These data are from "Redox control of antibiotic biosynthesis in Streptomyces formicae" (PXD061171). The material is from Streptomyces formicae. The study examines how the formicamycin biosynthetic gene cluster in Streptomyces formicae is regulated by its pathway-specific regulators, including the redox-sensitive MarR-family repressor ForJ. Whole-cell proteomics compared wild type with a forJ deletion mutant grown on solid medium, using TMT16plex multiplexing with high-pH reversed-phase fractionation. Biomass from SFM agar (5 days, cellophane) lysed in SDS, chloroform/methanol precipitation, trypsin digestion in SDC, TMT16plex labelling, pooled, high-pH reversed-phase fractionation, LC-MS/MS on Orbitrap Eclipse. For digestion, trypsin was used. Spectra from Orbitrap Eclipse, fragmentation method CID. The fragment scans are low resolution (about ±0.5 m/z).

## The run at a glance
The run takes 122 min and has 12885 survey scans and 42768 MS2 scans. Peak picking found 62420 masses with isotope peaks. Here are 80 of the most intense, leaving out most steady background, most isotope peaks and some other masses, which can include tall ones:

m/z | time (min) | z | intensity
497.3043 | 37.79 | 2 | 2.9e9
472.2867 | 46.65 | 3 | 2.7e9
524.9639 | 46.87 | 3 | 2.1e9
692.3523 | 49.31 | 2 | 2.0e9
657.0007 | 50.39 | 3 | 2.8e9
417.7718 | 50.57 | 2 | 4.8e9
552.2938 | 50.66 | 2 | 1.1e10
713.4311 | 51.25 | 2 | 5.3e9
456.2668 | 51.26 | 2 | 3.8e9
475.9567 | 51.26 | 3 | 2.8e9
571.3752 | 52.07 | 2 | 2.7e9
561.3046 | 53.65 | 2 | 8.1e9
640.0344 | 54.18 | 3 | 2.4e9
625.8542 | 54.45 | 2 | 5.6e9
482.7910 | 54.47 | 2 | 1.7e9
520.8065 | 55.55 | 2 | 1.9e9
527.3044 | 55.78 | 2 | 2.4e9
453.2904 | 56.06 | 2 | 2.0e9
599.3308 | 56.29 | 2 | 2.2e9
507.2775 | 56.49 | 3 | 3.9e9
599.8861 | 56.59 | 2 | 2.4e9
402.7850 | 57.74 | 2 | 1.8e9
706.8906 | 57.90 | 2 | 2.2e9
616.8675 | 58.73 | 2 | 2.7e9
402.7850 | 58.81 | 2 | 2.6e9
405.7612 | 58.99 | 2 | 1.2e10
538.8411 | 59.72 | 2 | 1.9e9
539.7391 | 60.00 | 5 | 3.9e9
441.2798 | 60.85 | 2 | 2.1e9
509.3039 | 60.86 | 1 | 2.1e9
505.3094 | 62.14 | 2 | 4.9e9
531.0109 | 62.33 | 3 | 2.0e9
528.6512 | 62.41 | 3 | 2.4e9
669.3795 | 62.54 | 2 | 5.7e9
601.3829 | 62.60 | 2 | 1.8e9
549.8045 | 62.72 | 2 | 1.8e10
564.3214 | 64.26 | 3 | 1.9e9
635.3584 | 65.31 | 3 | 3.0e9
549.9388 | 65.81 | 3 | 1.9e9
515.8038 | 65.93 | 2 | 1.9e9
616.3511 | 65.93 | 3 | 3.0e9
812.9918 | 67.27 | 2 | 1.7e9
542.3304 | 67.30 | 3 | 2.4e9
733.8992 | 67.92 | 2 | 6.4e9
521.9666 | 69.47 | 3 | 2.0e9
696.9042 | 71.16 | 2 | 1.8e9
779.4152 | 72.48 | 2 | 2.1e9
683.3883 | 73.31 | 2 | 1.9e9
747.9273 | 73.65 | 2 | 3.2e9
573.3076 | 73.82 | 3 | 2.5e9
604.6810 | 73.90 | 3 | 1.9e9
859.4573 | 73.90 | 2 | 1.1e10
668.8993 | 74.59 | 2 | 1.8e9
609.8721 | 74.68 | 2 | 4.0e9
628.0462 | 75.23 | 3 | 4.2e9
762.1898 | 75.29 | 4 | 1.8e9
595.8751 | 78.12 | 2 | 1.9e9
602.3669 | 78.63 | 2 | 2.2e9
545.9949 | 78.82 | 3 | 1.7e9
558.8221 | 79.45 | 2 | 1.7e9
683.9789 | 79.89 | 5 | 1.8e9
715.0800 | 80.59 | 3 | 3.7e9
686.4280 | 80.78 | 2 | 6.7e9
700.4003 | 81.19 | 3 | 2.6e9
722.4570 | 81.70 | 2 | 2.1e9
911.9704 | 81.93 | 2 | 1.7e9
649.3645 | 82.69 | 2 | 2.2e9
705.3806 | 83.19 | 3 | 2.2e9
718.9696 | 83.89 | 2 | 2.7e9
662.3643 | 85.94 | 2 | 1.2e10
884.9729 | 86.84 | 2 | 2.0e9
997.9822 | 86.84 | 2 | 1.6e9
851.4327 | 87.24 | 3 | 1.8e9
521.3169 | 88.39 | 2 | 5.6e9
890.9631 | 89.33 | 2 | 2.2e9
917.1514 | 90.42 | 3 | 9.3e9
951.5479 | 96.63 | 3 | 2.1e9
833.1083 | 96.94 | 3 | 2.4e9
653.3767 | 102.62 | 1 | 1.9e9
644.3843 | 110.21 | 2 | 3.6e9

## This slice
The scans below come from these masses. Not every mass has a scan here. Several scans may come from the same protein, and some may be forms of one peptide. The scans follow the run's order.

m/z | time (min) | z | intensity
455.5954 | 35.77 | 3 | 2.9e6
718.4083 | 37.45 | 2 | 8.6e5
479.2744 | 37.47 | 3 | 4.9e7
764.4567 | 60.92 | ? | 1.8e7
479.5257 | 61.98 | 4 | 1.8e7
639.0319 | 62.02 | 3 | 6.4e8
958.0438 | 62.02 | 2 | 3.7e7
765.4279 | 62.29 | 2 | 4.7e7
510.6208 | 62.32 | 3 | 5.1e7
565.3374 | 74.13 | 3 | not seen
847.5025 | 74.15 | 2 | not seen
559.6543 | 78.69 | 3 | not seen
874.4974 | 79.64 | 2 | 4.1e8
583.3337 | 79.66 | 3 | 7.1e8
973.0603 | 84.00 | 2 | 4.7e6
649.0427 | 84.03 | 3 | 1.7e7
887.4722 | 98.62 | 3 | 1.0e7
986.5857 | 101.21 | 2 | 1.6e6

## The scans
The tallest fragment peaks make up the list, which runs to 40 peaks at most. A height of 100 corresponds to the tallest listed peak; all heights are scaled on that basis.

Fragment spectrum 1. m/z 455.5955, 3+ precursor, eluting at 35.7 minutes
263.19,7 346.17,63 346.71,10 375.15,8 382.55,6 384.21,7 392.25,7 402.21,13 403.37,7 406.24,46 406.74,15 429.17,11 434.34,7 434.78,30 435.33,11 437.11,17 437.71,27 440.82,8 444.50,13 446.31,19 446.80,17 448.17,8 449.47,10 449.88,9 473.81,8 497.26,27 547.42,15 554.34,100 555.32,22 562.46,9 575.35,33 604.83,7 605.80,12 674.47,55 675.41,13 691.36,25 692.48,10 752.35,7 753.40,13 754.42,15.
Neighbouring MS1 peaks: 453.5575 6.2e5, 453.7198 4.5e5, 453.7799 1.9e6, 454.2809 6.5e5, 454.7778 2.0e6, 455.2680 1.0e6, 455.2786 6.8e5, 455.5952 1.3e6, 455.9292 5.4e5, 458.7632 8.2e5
Ion assignments: 497.26 is y4, 554.34 is y5, 691.36 is y6, 346.17 is y6^2, 473.81 is y9^2, 575.35 is b4, 674.47 is b5, 406.24 is b6^2, 434.78 is b7^2, 547.42 is b9^2, 449.88 is parent-18^3, 555.32 is y5 isotope, 675.41 is b5 isotope, 692.48 is y6 isotope
Top candidate: [+304.2071]-GGGVVHGPQPR
Assignment confidence: secure

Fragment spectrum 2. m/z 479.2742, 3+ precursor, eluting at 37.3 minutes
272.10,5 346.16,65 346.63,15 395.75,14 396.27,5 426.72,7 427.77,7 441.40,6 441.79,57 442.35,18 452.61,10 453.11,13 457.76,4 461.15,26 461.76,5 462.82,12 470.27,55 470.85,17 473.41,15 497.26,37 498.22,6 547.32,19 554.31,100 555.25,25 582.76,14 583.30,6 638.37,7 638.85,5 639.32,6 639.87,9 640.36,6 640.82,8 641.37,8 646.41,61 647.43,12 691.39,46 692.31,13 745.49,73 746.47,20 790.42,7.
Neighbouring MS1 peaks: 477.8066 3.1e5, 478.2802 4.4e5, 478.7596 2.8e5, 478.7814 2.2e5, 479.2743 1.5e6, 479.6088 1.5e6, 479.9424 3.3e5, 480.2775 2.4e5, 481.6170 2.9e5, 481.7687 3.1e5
Against scan 1, the neutral mass is about 71.04 Da heavier. Recurring here: that scan's y4, y5, y6 and y6^2. Moved by the same mass, divided by the ion's charge: that scan's b4 to 646.41 (b5 here), b5 to 745.49 (b6 here), b6^2 to 441.79 (b7^2 here), b7^2 to 470.27 (b8^2 here), b9^2 to 582.76 (b10^2 here).
Ion assignments: 272.10 is y2, 497.26 is y4, 554.31 is y5, 691.39 is y6, 346.16 is y6^2, 790.42 is y7, 395.75 is y7^2, 547.32 is b4, 646.41 is b5, 745.49 is b6, 441.79 is b7^2, 470.27 is b8^2, 582.76 is b10^2, 473.41 is parent-18^3, 498.22 is y4 isotope, 555.25 is y5 isotope, 647.43 is b5 isotope, 692.31 is y6 isotope, 746.47 is b6 isotope
Top candidate: [+304.2071]-AGGGVVHGPQPR
Assignment confidence: secure

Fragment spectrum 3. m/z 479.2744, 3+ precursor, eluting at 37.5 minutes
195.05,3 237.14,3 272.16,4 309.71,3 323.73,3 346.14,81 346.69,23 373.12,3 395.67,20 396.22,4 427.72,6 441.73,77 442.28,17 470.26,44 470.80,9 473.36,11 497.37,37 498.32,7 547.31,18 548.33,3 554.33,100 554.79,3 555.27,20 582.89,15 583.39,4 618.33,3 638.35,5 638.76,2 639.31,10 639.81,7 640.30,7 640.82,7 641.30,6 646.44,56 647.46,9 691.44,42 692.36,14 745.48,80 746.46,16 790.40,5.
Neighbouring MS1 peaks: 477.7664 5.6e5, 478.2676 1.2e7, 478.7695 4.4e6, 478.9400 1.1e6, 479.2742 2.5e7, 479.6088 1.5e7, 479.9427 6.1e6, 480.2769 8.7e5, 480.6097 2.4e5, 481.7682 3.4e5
The same precursor as scan 2 and at about the same time. The peaks in common include scan 2's b10^2, y2, y4, y5, y6, y6^2, y7 and y7^2.
Ion assignments: 272.16 is y2, 497.37 is y4, 554.33 is y5, 691.44 is y6, 346.14 is y6^2, 790.40 is y7, 395.67 is y7^2, 547.31 is b4, 646.44 is b5, 745.48 is b6, 441.73 is b7^2, 470.26 is b8^2, 582.89 is b10^2, 473.36 is parent-18^3, 498.32 is y4 isotope, 548.33 is b4 isotope, 647.46 is b5 isotope, 692.36 is y6 isotope, 746.46 is b6 isotope
Top candidate: [+304.2071]-AGGGVVHGPQPR
Assignment confidence: secure

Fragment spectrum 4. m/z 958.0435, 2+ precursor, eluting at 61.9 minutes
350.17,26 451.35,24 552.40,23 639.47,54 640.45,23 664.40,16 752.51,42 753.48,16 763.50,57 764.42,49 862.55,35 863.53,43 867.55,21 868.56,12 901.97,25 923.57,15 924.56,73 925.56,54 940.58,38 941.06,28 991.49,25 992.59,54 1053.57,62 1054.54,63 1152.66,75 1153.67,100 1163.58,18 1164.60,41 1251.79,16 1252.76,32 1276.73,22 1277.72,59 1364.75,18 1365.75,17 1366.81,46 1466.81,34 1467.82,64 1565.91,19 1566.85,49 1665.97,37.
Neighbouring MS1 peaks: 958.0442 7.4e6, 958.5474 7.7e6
Ion assignments: 451.35 is y1, 552.40 is y2, 639.47 is y3, 752.51 is y4, 867.55 is y5, 924.56 is y6, 1053.57 is y7, 1152.66 is y8, 1251.79 is y9, 1365.75 is y10, 1466.81 is y11, 1565.91 is y12, 901.97 is y14^2, 350.17 is b3, 664.40 is b6, 763.50 is b7, 862.55 is b8, 991.49 is b9, 1163.58 is b11, 1276.73 is b12, 640.45 is y3 isotope, 753.48 is y4 isotope, 868.56 is y5 isotope, 925.56 is y6 isotope
Top candidate: IHVVTNVVEGDISTK[+304.2071]
Assignment confidence: secure

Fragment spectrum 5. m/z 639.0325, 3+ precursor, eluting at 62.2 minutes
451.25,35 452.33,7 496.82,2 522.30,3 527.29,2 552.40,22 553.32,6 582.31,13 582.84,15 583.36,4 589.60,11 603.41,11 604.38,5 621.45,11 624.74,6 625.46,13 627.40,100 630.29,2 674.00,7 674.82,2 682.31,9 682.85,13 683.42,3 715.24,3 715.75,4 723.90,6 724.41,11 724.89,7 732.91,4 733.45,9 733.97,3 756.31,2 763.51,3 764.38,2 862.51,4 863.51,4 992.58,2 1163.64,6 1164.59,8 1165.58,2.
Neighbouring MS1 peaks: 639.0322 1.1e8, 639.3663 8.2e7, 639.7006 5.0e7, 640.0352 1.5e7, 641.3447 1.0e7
The same neutral mass as scan 4, in a different charge state and at about the same time. Shared peaks include scan 4's b7, b8, b11, y1 and y2.
Ion assignments: 451.25 is y1, 552.40 is y2, 527.29 is y7^2, 763.51 is b7, 862.51 is b8, 1163.64 is b11, 582.31 is b11^2, 682.85 is b13^2, 732.91 is b14^2, 621.45 is y3-18, 452.33 is y1 isotope, 553.32 is y2 isotope
Top candidate: IHVVTNVVEGDISTK[+304.2071]
Assignment confidence: secure

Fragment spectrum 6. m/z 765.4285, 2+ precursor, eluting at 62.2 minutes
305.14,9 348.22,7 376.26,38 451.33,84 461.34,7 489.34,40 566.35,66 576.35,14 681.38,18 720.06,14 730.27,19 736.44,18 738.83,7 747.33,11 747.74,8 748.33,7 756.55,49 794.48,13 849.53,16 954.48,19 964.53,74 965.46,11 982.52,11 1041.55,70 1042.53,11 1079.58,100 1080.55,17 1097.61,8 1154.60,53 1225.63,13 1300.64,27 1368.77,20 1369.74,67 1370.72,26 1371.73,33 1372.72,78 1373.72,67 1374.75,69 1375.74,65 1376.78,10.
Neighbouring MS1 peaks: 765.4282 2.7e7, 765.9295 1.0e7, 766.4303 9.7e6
Ion assignments: 451.33 is y1, 566.35 is y2, 681.38 is y3, 794.48 is y4, 954.48 is y5, 1041.55 is y6, 1154.60 is y7, 376.26 is b1, 489.34 is b2, 576.35 is b3, 736.44 is b4, 849.53 is b5, 964.53 is b6, 1079.58 is b7, 348.22 is a1, 461.34 is a2, 756.55 is parent-18^2, 965.46 is b6 isotope, 1042.53 is y6 isotope, 1080.55 is b7 isotope
Top candidate: [+304.2071]-AISC[+57.0215]LDDK[+304.2071]
Assignment confidence: secure

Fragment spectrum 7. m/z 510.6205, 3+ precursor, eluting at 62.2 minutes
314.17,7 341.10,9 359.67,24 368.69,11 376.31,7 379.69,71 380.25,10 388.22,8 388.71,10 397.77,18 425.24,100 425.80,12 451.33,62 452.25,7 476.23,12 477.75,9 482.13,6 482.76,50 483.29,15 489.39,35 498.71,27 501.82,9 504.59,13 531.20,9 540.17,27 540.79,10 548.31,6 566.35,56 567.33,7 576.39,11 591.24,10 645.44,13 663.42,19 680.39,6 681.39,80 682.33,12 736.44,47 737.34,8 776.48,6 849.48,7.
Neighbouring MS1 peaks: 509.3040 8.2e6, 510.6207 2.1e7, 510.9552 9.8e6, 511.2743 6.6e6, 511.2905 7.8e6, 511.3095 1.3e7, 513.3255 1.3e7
The same neutral mass as scan 6, in a different charge state and at about the same time. Recurring here: scan 6's b1, b2, b3, b4, b5, y1, y2 and y3.
Ion assignments: 451.33 is y1, 566.35 is y2, 681.39 is y3, 397.77 is y4^2, 477.75 is y5^2, 376.31 is b1, 489.39 is b2, 576.39 is b3, 736.44 is b4, 368.69 is b4^2, 849.48 is b5, 425.24 is b5^2, 482.76 is b6^2, 540.17 is b7^2, 663.42 is y3-18, 776.48 is y4-18, 388.71 is y4-18^2, 359.67 is b4-18^2, 504.59 is parent-18^3, 452.25 is y1 isotope, 567.33 is y2 isotope, 682.33 is y3 isotope, 737.34 is b4 isotope
Top candidate: [+304.2071]-AISC[+57.0215]LDDK[+304.2071]
Assignment confidence: secure

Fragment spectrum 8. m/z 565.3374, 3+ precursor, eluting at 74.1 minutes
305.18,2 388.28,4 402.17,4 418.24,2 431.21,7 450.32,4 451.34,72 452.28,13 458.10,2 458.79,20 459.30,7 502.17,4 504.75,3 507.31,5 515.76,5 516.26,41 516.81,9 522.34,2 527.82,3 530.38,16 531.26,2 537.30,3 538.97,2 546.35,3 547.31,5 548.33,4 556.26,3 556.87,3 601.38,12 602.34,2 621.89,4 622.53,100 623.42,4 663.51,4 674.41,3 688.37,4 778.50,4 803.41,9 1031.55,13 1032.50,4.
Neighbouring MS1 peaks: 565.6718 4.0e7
Ion assignments: 451.34 is y1, 663.51 is y3, 778.50 is y4, 459.30 is b2, 530.38 is b3, 601.38 is b4, 688.37 is b5, 803.41 is b6, 458.79 is b7^2, 1031.55 is b8, 516.26 is b8^2, 622.53 is b10^2, 507.31 is b8-18^2, 556.87 is b9-18^2, 431.21 is a2, 452.28 is y1 isotope, 531.26 is b3 isotope, 602.34 is b4 isotope, 1032.50 is b8 isotope
Top candidate: [+304.2071]-GPAASDLDVLK[+304.2071]
Assignment confidence: secure

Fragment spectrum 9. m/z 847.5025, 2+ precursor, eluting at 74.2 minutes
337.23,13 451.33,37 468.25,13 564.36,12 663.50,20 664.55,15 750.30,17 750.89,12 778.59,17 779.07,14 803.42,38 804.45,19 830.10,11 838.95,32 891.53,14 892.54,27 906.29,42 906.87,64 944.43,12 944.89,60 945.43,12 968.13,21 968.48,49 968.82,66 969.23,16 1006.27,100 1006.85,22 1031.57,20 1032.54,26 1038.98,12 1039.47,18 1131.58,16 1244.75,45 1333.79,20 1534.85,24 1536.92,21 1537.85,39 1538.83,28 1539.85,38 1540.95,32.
Same neutral mass as scan 8, in a different charge state and at about the same time. Recurring here: that scan's b6, b8, y1, y3 and y4.
Ion assignments: 451.33 is y1, 564.36 is y2, 663.50 is y3, 778.59 is y4, 891.53 is y5, 803.42 is b6, 1031.57 is b8, 838.95 is parent-18^2, 804.45 is b6 isotope
Top candidate: [+304.2071]-GPAASDLDVLK[+304.2071]
Assignment confidence: probable

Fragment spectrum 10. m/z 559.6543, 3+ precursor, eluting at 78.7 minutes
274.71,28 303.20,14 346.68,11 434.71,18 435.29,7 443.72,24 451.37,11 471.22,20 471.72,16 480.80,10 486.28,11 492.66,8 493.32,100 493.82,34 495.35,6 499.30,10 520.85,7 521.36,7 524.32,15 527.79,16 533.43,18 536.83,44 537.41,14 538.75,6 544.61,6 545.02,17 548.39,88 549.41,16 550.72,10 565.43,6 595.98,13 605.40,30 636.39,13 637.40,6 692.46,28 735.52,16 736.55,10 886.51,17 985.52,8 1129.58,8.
Ion assignments: 451.37 is y1, 548.39 is y2, 274.71 is y2^2, 605.40 is y3, 303.20 is y3^2, 692.46 is y4, 346.68 is y4^2, 886.51 is b5, 443.72 is b5^2, 985.52 is b6, 493.32 is b6^2, 536.83 is b7^2, 1129.58 is b8, 565.43 is b8^2, 434.71 is b5-18^2, 527.79 is b7-18^2, 495.35 is a2, 549.41 is y2 isotope
Top candidate: [+304.2071]-AFESFVSGPK[+304.2071]
Assignment confidence: secure

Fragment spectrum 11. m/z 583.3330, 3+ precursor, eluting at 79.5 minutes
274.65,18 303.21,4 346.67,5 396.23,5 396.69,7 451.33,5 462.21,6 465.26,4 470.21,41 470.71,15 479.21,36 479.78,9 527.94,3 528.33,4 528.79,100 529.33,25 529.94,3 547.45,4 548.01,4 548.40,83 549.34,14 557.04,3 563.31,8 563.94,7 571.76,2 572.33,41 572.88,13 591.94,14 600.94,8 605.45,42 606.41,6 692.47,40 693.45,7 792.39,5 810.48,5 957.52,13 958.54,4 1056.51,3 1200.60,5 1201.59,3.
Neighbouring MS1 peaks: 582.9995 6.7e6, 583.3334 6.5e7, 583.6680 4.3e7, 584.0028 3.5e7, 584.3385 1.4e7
Relative to scan 10, the neutral mass is about 71.04 Da heavier. Shared peaks include that scan's y1, y2, y2^2, y3, y3^2, y4 and y4^2. Shifted by that mass, divided by the ion's charge: scan 10's b5 to 957.52 (b6 here), b5^2 to 479.21 (b6^2 here), b6 to 1056.51 (b7 here), b6^2 to 528.79 (b7^2 here), b7^2 to 572.33 (b8^2 here).
Ion assignments: 451.33 is y1, 548.40 is y2, 274.65 is y2^2, 605.45 is y3, 303.21 is y3^2, 692.47 is y4, 346.67 is y4^2, 396.23 is y5^2, 810.48 is b5, 957.52 is b6, 479.21 is b6^2, 1056.51 is b7, 528.79 is b7^2, 572.33 is b8^2, 1200.60 is b9, 600.94 is b9^2, 792.39 is b5-18, 563.31 is b8-18^2, 591.94 is b9-18^2, 470.21 is y6^2 or b6-18^2, 549.34 is y2 isotope, 606.41 is y3 isotope, 693.45 is y4 isotope, 958.54 is b6 isotope, 1201.59 is b9 isotope
Top candidate: [+304.2071]-AAFESFVSGPK[+304.2071]
Assignment confidence: secure

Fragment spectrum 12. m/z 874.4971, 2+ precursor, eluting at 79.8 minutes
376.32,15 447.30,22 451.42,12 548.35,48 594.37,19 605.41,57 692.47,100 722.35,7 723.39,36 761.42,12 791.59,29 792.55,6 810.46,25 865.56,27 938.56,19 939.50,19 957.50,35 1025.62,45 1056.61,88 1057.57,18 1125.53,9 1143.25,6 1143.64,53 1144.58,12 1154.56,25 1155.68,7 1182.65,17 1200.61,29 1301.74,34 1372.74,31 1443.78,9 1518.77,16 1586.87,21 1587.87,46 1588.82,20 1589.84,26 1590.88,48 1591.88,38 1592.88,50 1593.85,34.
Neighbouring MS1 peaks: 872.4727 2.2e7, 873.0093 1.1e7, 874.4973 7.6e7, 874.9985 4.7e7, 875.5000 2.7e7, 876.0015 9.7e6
Same neutral mass as scan 11, at another charge and at about the same time. The peaks in common include that scan's b5, b6, b7, b9, y1, y2, y3 and y4.
Ion assignments: 451.42 is y1, 548.35 is y2, 605.41 is y3, 692.47 is y4, 791.59 is y5, 938.56 is y6, 1025.62 is y7, 1154.56 is y8, 1301.74 is y9, 1372.74 is y10, 376.32 is b1, 447.30 is b2, 594.37 is b3, 723.39 is b4, 810.46 is b5, 957.50 is b6, 1056.61 is b7, 1143.64 is b8, 1200.61 is b9, 1125.53 is b8-18, 1182.65 is b9-18, 865.56 is parent-18^2, 1057.57 is b7 isotope, 1144.58 is b8 isotope, 1155.68 is y8 isotope
Top candidate: [+304.2071]-AAFESFVSGPK[+304.2071]
Assignment confidence: secure

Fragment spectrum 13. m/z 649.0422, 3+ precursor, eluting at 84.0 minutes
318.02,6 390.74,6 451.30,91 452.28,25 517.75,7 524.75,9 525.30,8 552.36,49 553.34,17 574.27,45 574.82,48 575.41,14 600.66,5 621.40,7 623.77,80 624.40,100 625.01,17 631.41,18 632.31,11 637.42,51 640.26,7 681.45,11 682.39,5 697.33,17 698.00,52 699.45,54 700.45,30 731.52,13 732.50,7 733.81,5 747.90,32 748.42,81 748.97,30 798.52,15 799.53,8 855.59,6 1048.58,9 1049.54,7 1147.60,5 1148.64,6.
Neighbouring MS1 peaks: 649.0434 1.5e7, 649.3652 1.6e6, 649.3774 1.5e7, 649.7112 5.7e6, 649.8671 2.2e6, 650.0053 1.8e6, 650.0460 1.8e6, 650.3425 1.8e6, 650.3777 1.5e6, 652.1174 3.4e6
Ion assignments: 451.30 is y1, 552.36 is y2, 699.45 is y3, 798.52 is y4, 731.52 is b4, 1048.58 is b7, 524.75 is b7^2, 1147.60 is b8, 574.27 is b8^2, 623.77 is b9^2, 697.33 is b10^2, 747.90 is b11^2, 681.45 is y3-18, 452.28 is y1 isotope, 553.34 is y2 isotope, 700.45 is y3 isotope, 732.50 is b4 isotope, 799.53 is y4 isotope, 1049.54 is b7 isotope
Top candidate: [+304.2071]-DVLVSDDVVFTK[+304.2071]
Assignment confidence: secure

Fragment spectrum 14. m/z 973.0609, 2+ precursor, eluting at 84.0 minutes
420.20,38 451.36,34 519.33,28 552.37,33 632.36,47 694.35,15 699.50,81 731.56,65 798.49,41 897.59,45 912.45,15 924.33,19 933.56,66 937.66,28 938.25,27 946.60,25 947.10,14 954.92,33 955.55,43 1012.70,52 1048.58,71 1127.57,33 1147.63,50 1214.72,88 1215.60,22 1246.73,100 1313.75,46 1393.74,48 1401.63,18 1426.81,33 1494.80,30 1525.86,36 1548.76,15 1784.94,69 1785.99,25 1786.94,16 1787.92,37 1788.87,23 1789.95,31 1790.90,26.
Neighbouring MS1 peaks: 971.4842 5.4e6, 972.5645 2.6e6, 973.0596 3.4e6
The same neutral mass as scan 13, in a different charge state and at about the same time. Recurring here: scan 13's b4, b7, b8, y1, y2, y3 and y4.
Ion assignments: 451.36 is y1, 552.37 is y2, 699.50 is y3, 798.49 is y4, 897.59 is y5, 1012.70 is y6, 1127.57 is y7, 1214.72 is y8, 1313.75 is y9, 1426.81 is y10, 1525.86 is y11, 420.20 is b1, 519.33 is b2, 632.36 is b3, 731.56 is b4, 933.56 is b6, 1048.58 is b7, 1147.63 is b8, 1246.73 is b9, 1393.74 is b10, 1494.80 is b11, 1215.60 is y8 isotope
Top candidate: [+304.2071]-DVLVSDDVVFTK[+304.2071]
Assignment confidence: secure

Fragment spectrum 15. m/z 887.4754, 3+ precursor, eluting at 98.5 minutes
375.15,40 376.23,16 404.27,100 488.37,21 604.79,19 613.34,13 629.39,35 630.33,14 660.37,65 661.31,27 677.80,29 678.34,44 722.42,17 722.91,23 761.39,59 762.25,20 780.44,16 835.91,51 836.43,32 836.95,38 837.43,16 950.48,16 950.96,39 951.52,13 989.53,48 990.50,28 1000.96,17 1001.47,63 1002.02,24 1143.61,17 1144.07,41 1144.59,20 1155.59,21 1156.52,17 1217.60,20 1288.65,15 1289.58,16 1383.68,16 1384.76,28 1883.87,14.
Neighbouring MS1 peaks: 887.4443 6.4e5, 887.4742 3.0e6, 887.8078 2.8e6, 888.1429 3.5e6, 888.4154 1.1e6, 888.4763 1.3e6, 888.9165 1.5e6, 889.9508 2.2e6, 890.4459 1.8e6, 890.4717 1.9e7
Ion assignments: 375.15 is y3, 488.37 is y4, 660.37 is y6, 761.39 is y7, 989.53 is y9, 1217.60 is y11, 1288.65 is y12, 404.27 is b1, 629.39 is b4, 613.34 is b10^2, 722.42 is b12^2, 836.43 is b14^2, 950.96 is b16^2, 1001.47 is b17^2, 1144.07 is b20^2, 677.80 is b11-18^2, 630.33 is b4 isotope, 661.31 is y6 isotope, 762.25 is y7 isotope, 990.50 is y9 isotope
Top candidate: [+304.2071]-VPGAPALDVTFADIDITN[+0.9840]GIAER
Assignment confidence: probable

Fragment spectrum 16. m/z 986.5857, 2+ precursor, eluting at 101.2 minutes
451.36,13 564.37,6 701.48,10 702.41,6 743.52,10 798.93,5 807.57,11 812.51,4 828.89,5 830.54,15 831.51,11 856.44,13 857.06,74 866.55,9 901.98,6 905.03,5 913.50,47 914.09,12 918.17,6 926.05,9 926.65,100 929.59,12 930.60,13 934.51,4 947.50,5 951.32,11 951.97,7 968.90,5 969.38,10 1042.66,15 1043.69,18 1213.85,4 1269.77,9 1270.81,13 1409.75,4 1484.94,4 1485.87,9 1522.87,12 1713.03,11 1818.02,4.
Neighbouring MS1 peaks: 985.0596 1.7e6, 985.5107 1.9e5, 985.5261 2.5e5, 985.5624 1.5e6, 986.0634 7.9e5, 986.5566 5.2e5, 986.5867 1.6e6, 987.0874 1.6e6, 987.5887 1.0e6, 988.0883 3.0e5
Ion assignments: none
Top candidate: unidentified

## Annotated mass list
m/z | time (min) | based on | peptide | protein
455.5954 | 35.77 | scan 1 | [+304.2071]-GGGVVHGPQPR | rplD
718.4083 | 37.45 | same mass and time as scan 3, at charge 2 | [+304.2071]-AGGGVVHGPQPR | rplD
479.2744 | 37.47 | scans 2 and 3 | [+304.2071]-AGGGVVHGPQPR | rplD
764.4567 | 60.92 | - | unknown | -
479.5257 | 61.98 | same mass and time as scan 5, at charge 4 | IHVVTNVVEGDISTK[+304.2071] | rplD
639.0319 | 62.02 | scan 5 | IHVVTNVVEGDISTK[+304.2071] | rplD
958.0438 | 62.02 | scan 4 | IHVVTNVVEGDISTK[+304.2071] | rplD
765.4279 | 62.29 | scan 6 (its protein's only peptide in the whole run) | [+304.2071]-AISC[+57.0215]LDDK[+304.2071] | Peptidase S33 tripeptidyl aminopeptidase-like C-terminal domain-containing protein (A0A291QF19) (rests on one peptide)
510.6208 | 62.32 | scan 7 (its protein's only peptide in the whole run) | [+304.2071]-AISC[+57.0215]LDDK[+304.2071] | Peptidase S33 tripeptidyl aminopeptidase-like C-terminal domain-containing protein (A0A291QF19) (rests on one peptide)
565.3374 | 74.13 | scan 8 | [+304.2071]-GPAASDLDVLK[+304.2071] | mqnD
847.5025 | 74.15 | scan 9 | [+304.2071]-GPAASDLDVLK[+304.2071] | mqnD
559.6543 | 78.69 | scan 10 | [+304.2071]-AFESFVSGPK[+304.2071] | rplD
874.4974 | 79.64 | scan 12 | [+304.2071]-AAFESFVSGPK[+304.2071] | rplD
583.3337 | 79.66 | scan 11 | [+304.2071]-AAFESFVSGPK[+304.2071] | rplD
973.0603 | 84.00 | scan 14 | [+304.2071]-DVLVSDDVVFTK[+304.2071] | rplD
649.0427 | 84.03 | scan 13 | [+304.2071]-DVLVSDDVVFTK[+304.2071] | rplD
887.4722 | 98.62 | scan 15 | [+304.2071]-VPGAPALDVTFADIDITN[+0.9840]GIAER | mqnD
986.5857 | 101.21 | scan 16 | unknown | -

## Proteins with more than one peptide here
- Scans 1, 2, 3, 4, 5, 10, 11, 12, 13 and 14: 6 peptides of Large ribosomal subunit protein uL4 (rplD, A0A291QEB1). These scans cover residues 85-96, 124-138 and 186-208 of its 217 residues.
- Scans 8, 9 and 15: 2 peptides of 1,4-dihydroxy-6-naphtoate synthase (mqnD, A0A291QB13). These scans cover residues 27-60 of its 286 residues.